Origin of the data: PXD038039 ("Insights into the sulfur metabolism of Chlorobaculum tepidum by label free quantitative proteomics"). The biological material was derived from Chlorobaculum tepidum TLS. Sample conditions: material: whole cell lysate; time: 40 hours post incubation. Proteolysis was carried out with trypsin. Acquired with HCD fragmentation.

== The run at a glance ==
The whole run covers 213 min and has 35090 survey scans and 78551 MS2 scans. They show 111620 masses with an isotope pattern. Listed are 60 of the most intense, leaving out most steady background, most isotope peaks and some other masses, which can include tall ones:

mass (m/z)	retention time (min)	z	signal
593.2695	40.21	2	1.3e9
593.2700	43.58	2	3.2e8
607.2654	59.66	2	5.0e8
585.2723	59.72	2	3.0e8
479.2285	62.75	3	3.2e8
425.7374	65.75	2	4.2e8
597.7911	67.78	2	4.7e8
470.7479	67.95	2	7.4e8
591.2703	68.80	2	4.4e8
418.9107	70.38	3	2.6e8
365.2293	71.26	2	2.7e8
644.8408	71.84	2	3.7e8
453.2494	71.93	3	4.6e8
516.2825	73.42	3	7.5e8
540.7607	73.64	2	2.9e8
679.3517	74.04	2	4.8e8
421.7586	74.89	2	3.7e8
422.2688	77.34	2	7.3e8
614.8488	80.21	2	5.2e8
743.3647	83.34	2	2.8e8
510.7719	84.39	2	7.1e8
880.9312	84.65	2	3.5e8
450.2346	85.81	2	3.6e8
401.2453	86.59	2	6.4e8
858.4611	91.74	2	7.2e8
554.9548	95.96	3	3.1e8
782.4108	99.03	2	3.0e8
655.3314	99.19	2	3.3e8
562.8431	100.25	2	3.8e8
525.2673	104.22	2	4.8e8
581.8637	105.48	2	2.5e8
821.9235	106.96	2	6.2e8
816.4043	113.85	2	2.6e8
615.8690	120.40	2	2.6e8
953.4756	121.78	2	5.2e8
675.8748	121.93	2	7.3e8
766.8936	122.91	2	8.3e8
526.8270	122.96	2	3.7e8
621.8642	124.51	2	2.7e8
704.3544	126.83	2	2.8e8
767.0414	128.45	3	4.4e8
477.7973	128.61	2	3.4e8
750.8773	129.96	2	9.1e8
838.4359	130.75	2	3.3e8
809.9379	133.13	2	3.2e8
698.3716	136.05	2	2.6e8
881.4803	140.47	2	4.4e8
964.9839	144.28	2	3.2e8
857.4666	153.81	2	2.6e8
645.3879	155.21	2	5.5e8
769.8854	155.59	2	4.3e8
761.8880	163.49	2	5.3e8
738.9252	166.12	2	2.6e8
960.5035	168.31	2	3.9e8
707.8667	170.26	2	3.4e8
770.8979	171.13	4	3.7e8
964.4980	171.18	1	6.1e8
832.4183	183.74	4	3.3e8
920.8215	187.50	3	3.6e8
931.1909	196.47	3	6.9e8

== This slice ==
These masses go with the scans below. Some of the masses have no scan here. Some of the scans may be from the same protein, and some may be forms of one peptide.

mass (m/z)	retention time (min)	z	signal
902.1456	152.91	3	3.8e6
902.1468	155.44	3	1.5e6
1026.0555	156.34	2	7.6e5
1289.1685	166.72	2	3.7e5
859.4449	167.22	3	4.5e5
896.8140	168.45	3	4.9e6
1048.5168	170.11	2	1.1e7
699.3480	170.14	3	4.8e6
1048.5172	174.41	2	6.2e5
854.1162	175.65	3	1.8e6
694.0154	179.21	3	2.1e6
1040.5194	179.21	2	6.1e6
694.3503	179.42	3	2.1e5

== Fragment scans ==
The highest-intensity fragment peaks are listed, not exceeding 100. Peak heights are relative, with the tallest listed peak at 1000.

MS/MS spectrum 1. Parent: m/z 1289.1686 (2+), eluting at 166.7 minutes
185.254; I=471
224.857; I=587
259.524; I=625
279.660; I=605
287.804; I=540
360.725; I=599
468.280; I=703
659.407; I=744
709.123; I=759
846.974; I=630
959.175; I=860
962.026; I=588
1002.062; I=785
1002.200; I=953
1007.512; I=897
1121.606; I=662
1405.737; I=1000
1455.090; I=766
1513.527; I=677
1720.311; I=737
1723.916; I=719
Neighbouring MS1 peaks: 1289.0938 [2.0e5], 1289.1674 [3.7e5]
Peaks accounted for:
y9 1007.51
y13 1405.74
b18 1723.92
Match: VEPVSAISAGM(+15.99)IGLDIGPATIETYR at M+1, uncertain, 60%

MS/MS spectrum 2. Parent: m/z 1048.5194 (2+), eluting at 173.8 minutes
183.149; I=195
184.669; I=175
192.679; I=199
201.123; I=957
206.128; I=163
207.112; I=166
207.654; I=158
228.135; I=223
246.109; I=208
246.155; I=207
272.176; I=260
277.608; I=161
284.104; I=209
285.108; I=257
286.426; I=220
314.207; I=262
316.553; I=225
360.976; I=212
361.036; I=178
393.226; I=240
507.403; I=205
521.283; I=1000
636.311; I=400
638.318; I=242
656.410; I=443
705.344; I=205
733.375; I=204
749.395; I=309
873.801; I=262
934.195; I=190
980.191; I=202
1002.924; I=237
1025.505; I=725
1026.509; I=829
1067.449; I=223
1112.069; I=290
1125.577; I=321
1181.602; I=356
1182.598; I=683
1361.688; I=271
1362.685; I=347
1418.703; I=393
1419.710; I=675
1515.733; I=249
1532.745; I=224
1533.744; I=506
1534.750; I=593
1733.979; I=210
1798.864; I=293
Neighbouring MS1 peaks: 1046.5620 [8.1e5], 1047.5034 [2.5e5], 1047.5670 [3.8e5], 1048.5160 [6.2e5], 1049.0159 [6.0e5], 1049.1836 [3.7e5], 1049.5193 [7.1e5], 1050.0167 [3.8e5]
Peaks accounted for:
y2 +AR 246.16
y3 +F 393.23
y4 +Q 521.28
y5 +D 636.31
y6 +I 749.40
y8 +FE 1025.51
y10 +GV 1181.60
b2 +TV 201.12
b3 +L 314.21
y12-CH4SO 1361.69
y13-CH4SO 1418.70
y14-CH4SO 1532.75
y8 iso1 1026.51
y12-CH4SO iso1 1362.69
y13-CH4SO iso1 1419.71
Match: TVLWNGPM(+15.99)GVFEIDQFAR, secure, 99%

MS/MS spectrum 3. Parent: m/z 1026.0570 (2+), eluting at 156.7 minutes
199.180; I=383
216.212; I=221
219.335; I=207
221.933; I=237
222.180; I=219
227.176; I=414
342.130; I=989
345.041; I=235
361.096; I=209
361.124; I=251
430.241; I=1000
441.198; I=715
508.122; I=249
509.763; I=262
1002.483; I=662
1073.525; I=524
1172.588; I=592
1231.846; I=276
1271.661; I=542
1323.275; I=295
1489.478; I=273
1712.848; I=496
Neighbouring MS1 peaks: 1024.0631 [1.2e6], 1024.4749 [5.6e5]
Peaks accounted for:
y4 430.24
y10 1002.48
y11 +A 1073.53
y12 +V 1172.59
y13 +V 1271.66
b2 +LL 227.18
a2 199.18
int. PED 342.13
int. PEDV 441.20
Match: LLLPEDVVVAGEISADAPSR, probable, 90%

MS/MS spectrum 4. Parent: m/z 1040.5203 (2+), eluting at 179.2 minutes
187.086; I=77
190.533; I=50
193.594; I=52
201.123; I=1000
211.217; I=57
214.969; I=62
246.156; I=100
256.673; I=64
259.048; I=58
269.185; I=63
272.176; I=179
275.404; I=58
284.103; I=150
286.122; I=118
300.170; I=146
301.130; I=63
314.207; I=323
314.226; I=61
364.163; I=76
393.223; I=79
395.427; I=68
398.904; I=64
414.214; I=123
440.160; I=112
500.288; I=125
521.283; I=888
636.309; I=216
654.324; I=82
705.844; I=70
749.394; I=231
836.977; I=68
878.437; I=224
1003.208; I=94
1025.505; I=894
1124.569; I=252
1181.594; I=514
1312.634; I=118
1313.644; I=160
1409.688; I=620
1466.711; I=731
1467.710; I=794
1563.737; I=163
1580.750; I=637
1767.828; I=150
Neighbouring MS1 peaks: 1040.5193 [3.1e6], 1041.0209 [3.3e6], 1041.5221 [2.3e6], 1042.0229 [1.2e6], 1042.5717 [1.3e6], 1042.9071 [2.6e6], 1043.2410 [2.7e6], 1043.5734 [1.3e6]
Relative to scan 2, the neutral mass is about 16.00 Da lighter. Recurring here: scan 2's b3, y2, y3, y4, y5, y6, y8 and y10.
Peaks accounted for:
y2 +AR 246.16
y3 +F 393.22
y4 +Q 521.28
y5 +D 636.31
y6 +I 749.39
y7 +E 878.44
y8 +F 1025.51
y9 +V 1124.57
y10 +G 1181.59
y11 +M 1312.63
y12 +P 1409.69
y13 +G 1466.71
y14 +N 1580.75
b2 +TV 201.12
b3 +L 314.21
b4 +W 500.29
y14-NH3 1563.74
b6-NH3 654.32
b12-H2O 1313.64
int. LW-CO 272.18
int. GPM 286.12
int. LW 300.17
int. WN 301.13
int. LWN 414.21
y13 iso1 1467.71
Match: TVLWNGPMGVFEIDQFAR, secure, 99%

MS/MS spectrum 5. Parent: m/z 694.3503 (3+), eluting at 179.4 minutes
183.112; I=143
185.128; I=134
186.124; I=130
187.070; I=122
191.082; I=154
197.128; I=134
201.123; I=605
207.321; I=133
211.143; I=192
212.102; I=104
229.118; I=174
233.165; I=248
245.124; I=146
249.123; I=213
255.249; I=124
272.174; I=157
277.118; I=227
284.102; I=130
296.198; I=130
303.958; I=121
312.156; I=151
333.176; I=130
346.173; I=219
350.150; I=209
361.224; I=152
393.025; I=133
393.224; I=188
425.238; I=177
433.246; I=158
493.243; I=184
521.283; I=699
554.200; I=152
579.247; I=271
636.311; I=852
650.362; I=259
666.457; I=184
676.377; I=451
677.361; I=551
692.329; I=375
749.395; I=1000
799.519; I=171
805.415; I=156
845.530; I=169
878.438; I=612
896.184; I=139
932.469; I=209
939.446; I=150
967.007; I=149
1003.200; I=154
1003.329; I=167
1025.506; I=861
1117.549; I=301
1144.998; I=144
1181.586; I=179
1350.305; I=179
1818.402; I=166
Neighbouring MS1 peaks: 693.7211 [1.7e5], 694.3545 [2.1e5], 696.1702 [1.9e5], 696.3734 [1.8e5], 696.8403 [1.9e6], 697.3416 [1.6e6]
Peaks accounted for:
y3 +FAR 393.22
y4 +Q 521.28
y5 +D 636.31
y6 +I 749.40
y7 +E 878.44
y8 +F 1025.51
y10 +GV 1181.59
b2 +TV 201.12
b2-H2O 183.11
b3-H2O 296.20
b9-NH3 939.45
Match: TVLWNGPMGVFEIDQFAR at M+1, probable, 85%

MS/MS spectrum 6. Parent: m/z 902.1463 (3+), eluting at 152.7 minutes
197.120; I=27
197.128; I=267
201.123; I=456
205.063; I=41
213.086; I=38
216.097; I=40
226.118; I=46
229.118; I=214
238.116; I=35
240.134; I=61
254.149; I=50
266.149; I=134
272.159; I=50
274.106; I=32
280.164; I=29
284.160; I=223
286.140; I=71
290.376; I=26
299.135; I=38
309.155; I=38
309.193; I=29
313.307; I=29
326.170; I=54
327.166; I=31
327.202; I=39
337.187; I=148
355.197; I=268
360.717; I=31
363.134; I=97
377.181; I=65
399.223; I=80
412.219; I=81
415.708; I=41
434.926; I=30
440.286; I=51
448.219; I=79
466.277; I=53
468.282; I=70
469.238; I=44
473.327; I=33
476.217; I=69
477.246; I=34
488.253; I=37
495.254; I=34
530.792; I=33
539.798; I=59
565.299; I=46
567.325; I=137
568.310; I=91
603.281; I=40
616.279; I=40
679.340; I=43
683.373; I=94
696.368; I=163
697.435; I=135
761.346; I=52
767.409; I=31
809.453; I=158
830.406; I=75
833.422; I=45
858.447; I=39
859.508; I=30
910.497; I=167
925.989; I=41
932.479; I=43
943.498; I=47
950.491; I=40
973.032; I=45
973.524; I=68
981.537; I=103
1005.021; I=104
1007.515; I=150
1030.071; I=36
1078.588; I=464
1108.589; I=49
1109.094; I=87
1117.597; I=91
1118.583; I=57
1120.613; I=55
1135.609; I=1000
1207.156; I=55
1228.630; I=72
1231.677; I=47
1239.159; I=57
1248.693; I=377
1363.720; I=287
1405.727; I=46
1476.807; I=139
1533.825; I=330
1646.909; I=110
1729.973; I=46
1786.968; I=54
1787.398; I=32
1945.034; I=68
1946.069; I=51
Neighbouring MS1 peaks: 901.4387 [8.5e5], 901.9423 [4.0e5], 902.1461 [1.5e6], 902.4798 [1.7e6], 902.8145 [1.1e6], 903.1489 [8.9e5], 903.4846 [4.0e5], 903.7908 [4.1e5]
Peaks accounted for:
y3 +YRK 466.28
y4 +T 567.33
y5 +E 696.37
y6 +I 809.45
y7 +T 910.50
y8 +A 981.54
y9 +P 1078.59
y9++ 539.80
y10 +G 1135.61
y10++ 568.31
y11 +I 1248.69
y12 +D 1363.72
y13 +L 1476.81
y14 +G 1533.83
y14++ 767.41
y15 +I 1646.91
y17++ +GM(+15.99) 925.99
y19++ +SA 1005.02
b2 +VE 229.12
b3 +P 326.17
b13 1228.63
y5-NH3 679.34
y9-H2O++ 530.79
y10-H2O 1117.60
y10-NH3 1118.58
y11-NH3 1231.68
y17-CH4SO 1786.97
y19-CH4SO 1945.03
b6-H2O 565.30
a2 201.12
int. PV 197.13
int. GM(+15.99) 205.06
int. SAG 216.10
int. GPA 226.12
int. SAI-H2O 254.15
int. PVS-H2O 266.15
int. SAI 272.16
int. PVS 284.16
int. GLD 286.14
int. GPAT 327.17
int. PVSA 355.20
int. SAGM(+15.99) 363.13
int. IGLD 399.22
int. PVSAI 468.28
Match: VEPVSAISAGM(+15.99)IGLDIGPATIETYRK, secure, 99%

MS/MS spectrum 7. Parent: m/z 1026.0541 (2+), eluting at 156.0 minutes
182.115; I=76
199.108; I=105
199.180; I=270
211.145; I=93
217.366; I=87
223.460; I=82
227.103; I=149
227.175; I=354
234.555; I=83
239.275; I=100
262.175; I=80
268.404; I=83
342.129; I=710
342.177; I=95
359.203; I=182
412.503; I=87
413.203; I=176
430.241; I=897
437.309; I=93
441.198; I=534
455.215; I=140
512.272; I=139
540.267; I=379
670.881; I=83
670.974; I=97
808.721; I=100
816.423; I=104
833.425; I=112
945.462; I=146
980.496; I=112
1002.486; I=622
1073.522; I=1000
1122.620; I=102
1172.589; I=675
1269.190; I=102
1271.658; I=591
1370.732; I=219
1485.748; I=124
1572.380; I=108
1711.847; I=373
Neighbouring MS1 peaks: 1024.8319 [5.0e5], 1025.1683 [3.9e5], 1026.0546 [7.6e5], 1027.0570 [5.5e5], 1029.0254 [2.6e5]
Same precursor as scan 3. Recurring here: that scan's b2, y4, y10, y11, y12 and y13.
Peaks accounted for:
y3 +PSR 359.20
y4 +A 430.24
y8 816.42
y9 +E 945.46
y10 +G 1002.49
y11 +A 1073.52
y12 +V 1172.59
y13 +V 1271.66
y14 +V 1370.73
y15 +D 1485.75
y17 +PE 1711.85
b2 +LL 227.18
b4 +LP 437.31
y3-NH3 342.18
a2 199.18
int. PE-CO 199.11
int. LP 211.15
int. PE 227.10
int. PED 342.13
int. PEDV 441.20
int. LPED 455.22
int. PEDVV 540.27
Match: LLLPEDVVVAGEISADAPSR, secure, 99%

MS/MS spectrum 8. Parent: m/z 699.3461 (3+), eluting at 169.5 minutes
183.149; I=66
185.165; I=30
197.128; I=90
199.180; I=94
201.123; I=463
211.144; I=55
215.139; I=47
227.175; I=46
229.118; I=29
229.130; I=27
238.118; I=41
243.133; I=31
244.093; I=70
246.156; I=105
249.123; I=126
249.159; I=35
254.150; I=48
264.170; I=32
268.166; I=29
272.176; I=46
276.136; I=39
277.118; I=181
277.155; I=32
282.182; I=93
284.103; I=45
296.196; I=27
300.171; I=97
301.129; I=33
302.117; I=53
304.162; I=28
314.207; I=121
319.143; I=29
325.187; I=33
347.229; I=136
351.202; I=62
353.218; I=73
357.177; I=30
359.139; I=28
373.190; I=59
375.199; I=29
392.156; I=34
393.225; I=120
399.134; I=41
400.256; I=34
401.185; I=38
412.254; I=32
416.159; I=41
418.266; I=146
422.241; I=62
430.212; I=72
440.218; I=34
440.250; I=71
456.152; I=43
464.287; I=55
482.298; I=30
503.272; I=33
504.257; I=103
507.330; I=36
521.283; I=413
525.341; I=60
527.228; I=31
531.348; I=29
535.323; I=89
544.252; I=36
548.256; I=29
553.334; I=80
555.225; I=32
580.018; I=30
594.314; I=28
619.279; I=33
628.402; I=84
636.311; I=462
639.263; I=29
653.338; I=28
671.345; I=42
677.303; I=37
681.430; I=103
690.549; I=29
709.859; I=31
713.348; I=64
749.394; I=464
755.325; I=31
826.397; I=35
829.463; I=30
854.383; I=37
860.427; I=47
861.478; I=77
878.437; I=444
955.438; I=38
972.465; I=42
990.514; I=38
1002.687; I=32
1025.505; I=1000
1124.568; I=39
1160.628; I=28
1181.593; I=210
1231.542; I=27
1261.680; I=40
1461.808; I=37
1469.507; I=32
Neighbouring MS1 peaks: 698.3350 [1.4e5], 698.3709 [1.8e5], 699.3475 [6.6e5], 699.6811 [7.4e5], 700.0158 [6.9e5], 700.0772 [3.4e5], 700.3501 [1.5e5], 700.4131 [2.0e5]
The same neutral mass as scan 2, at another charge, but 4 min earlier. Recurring here: that scan's b3, y2, y3, y4, y5, y6, y8 and y10.
Peaks accounted for:
y2 +AR 246.16
y3 +F 393.23
y4 +Q 521.28
y5 +D 636.31
y6 +I 749.39
y6++ 375.20
y7 +E 878.44
y8 +F 1025.51
y9 +V 1124.57
y10 +G 1181.59
y12++ +PM(+15.99) 713.35
b2 +TV 201.12
b3 +L 314.21
b6 +WNG 671.35
b9 +PM(+15.99)G 972.47
y2-NH3 229.13
y4-H2O 503.27
y4-NH3 504.26
y5-NH3 619.28
y7-H2O 860.43
b3-H2O 296.20
b6-H2O 653.34
b9-NH3 955.44
int. EI-CO 215.14
int. ID 229.12
int. EI 243.13
int. DQ 244.09
int. FE-CO 249.12
int. LW-CO 272.18
int. QF 276.14
int. FE 277.12
int. LW 300.17
int. WN 301.13
int. GPM(+15.99) 302.12
int. IDQ 357.18
int. GPM(+15.99)G 359.14
int. PM(+15.99)GV 401.19
int. NGPM(+15.99) 416.16
int. PM(+15.99)GVF 548.26
Match: TVLWNGPM(+15.99)GVFEIDQFAR, secure, 99%

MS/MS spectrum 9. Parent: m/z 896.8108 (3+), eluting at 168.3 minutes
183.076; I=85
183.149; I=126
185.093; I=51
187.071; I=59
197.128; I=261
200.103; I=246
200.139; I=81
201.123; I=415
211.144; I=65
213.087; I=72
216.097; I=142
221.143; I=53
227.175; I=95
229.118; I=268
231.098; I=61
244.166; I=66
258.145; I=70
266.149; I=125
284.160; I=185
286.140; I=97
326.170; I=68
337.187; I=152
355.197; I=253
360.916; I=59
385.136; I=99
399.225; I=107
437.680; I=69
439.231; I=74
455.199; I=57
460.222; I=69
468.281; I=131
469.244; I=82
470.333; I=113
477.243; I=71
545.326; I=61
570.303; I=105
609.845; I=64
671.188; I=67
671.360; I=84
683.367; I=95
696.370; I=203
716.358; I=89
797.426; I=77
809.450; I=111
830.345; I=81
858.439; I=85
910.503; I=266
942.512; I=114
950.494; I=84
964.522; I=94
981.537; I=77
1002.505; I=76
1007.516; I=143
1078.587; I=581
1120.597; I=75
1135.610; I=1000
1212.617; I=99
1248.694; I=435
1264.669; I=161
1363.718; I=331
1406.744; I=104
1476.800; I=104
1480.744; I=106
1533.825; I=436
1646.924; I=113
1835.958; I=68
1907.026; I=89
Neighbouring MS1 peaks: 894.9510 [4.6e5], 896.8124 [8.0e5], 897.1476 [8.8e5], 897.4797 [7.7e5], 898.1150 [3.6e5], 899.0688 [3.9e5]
Against scan 6, this peptide measures about 16.01 Da lighter. Shared peaks include that scan's y8, y9, y10, y11, y12, y13, y14 and y15. Moved by the same mass: scan 6's b13 to 1212.62.
Peaks accounted for:
y5 696.37
y6 +I 809.45
y7 +T 910.50
y8 +A 981.54
y9 +P 1078.59
y10 +G 1135.61
y11 +I 1248.69
y12 +D 1363.72
y13 +L 1476.80
y14 +G 1533.83
y15 +I 1646.92
b2 +VE 229.12
b3 +P 326.17
b13 1212.62
a2 201.12
int. PV 197.13
int. ET-H2O 213.09
int. SAG 216.10
int. ET 231.10
int. VSA 258.15
int. PVS-H2O 266.15
int. PVS 284.16
int. GLD 286.14
int. PVSA 355.20
int. IGLD 399.23
int. PVSAI 468.28
Match: VEPVSAISAGMIGLDIGPATIETYRK, secure, 99%

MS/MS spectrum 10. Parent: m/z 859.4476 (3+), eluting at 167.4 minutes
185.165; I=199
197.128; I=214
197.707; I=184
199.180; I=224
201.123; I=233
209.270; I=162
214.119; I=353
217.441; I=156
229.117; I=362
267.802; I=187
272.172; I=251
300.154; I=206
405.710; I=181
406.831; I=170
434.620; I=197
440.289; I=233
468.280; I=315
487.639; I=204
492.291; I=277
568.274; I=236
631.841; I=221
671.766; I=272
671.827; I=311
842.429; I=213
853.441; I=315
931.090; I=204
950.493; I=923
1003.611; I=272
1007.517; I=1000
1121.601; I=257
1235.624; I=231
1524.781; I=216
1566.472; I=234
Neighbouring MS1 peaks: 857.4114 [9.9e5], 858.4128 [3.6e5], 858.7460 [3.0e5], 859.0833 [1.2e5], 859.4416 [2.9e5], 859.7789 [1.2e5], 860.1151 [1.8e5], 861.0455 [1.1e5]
Compared with scan 6, this peptide measures about 128.10 Da lighter. Shared peaks include that scan's b2. Moved by the same mass: scan 6's y5 to 568.27 (y4 here), y8 to 853.44 (y7 here), y9 to 950.49 (y8 here), y10 to 1007.52 (y9 here), y12 to 1235.62 (y11 here).
Peaks accounted for:
y4 568.27
y7 +ATI 853.44
y8 +P 950.49
y9 +G 1007.52
y11 +DI 1235.62
b2 +VE 229.12
a2 201.12
int. PVSAI 468.28
Match: VEPVSAISAGM(+15.99)IGLDIGPATIETYR, probable, 90%

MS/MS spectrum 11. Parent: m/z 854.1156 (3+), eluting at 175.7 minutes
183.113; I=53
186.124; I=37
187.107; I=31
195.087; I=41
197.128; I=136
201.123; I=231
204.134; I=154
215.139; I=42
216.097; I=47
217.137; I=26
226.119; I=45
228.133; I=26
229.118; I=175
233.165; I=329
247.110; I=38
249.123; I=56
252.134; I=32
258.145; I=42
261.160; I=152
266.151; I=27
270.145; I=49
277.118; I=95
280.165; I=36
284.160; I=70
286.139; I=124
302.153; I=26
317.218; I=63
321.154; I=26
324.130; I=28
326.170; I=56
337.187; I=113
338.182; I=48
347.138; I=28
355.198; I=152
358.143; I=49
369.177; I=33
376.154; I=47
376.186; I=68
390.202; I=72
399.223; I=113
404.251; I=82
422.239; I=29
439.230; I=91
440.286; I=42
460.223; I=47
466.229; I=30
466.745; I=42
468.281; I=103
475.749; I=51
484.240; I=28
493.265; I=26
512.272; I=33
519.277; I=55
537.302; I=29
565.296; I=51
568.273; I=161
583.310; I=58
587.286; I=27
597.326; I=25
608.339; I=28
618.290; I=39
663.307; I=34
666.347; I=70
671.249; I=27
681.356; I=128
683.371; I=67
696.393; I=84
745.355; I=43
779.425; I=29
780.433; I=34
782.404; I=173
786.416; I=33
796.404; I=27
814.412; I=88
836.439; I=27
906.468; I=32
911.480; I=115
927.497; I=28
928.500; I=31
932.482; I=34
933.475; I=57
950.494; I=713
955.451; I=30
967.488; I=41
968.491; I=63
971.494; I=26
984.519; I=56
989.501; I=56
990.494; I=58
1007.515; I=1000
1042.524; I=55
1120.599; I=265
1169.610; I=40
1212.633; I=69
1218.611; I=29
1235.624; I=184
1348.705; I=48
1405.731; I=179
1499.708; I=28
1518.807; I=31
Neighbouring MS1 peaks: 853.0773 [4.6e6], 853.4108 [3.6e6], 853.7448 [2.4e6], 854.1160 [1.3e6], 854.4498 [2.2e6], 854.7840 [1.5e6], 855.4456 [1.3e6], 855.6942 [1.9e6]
Relative to scan 10, the neutral mass is about 16.00 Da lighter. Shared peaks include scan 10's b2, y4, y8, y9 and y11.
Peaks accounted for:
y2 +YR 338.18
y3 +T 439.23
y4 +E 568.27
y5 +I 681.36
y6 +T 782.40
y8 +PA 950.49
y8++ 475.75
y9 +G 1007.52
y10 +I 1120.60
y11 +D 1235.62
y12 +L 1348.71
y13 +G 1405.73
y14 +I 1518.81
b2 +VE 229.12
b3 +P 326.17
b5 +VS 512.27
b6 +A 583.31
b7 +I 696.39
b10 +SAG 911.48
b11 +M 1042.52
b13 +IG 1212.63
y2-NH3 321.15
y8-H2O 932.48
y8-NH3 933.48
y8-H2O++ 466.75
y9-NH3 990.49
y12-NH3++ 666.35
b6-H2O 565.30
a2 201.12
int. VS 187.11
int. PV 197.13
int. TI 215.14
int. SAG 216.10
int. GPA 226.12
int. PAT-H2O 252.13
int. VSA 258.15
int. PVS-H2O 266.15
int. PAT 270.15
int. PVS 284.16
int. GLD 286.14
int. GMI 302.15
int. SAGM 347.14
int. PVSA 355.20
int. IGLD 399.22
int. PVSAI 468.28
Match: VEPVSAISAGMIGLDIGPATIETYR, secure, 99%
Probable co-eluting peptide: IFEVM(+15.99)VEGHWETVGM(+15.99)LFDSLGK (3+), giving y2 204.13, b2 261.16, y3 317.22, b3 390.20, y4 404.25, y5 519.28, y7 779.43

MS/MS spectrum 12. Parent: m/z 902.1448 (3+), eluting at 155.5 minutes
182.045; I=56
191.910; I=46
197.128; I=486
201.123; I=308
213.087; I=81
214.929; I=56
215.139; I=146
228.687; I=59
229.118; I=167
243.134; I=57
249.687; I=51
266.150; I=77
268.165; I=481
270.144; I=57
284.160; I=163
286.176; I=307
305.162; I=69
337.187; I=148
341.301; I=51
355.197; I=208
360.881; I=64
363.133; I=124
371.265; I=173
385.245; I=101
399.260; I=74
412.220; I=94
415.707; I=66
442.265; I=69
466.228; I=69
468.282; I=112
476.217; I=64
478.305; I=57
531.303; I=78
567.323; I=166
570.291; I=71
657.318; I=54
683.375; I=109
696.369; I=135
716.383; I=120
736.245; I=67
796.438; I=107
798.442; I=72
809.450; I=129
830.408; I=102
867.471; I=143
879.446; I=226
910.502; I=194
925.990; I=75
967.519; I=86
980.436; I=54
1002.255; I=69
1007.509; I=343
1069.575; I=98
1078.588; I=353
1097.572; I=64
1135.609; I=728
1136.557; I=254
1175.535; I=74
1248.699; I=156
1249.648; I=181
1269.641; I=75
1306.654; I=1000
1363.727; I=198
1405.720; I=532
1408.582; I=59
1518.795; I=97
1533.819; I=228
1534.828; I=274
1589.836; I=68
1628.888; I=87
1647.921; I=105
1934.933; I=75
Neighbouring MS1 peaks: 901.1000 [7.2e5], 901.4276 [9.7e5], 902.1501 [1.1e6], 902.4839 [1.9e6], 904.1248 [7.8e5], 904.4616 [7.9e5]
Same precursor as scan 6, but 3 min later. The peaks in common include scan 6's y6, y7, y9, y10, y11, y12, y14 and y17++.
Peaks accounted for:
y4 567.32
y5 +E 696.37
y6 +I 809.45
y7 +T 910.50
y9 +PA 1078.59
y10 +G 1135.61
y11 +I 1248.70
y12 +D 1363.73
y14 +GL 1533.82
y17++ +GM(+15.99)I 925.99
b2 +VE 229.12
y15-H2O 1628.89
a2 201.12
int. PVS-H2O 266.15
int. IGP 268.17
int. PAT 270.14
int. PVS 284.16
int. ATI 286.18
int. PVSA 355.20
int. SAGM(+15.99) 363.13
int. PVSAI 468.28
y14 iso1 1534.83
Match: VEPVSAISAGM(+15.99)IGLDIGPATIETYRK, probable, 90%

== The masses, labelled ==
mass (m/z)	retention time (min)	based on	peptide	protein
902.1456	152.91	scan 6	VEPVSAISAGM(+15.99)IGLDIGPATIETYRK	pgk
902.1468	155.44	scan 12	VEPVSAISAGM(+15.99)IGLDIGPATIETYRK	pgk
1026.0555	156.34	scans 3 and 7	LLLPEDVVVAGEISADAPSR	pgk
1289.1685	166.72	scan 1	VEPVSAISAGM(+15.99)IGLDIGPATIETYR at M+1 (uncertain)	pgk, if the peptide is right
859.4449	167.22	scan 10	VEPVSAISAGM(+15.99)IGLDIGPATIETYR	pgk
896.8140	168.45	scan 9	VEPVSAISAGMIGLDIGPATIETYRK	pgk
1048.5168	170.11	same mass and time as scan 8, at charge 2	TVLWNGPM(+15.99)GVFEIDQFAR	pgk
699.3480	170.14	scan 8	TVLWNGPM(+15.99)GVFEIDQFAR	pgk
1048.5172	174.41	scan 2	TVLWNGPM(+15.99)GVFEIDQFAR	pgk
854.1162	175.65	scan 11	VEPVSAISAGMIGLDIGPATIETYR	pgk
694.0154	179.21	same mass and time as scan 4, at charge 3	TVLWNGPMGVFEIDQFAR	pgk
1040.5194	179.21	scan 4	TVLWNGPMGVFEIDQFAR	pgk
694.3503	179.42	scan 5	TVLWNGPMGVFEIDQFAR at M+1	pgk

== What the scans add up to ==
- Scans 2, 3, 4, 5, 6, 7, 8, 9, 10, 11 and 12: 4 peptides of Phosphoglycerate kinase (pgk, Q8KAE1). These scans cover residues 262-307 and 314-331 of its 397 residues. Scan 1 may belong here too.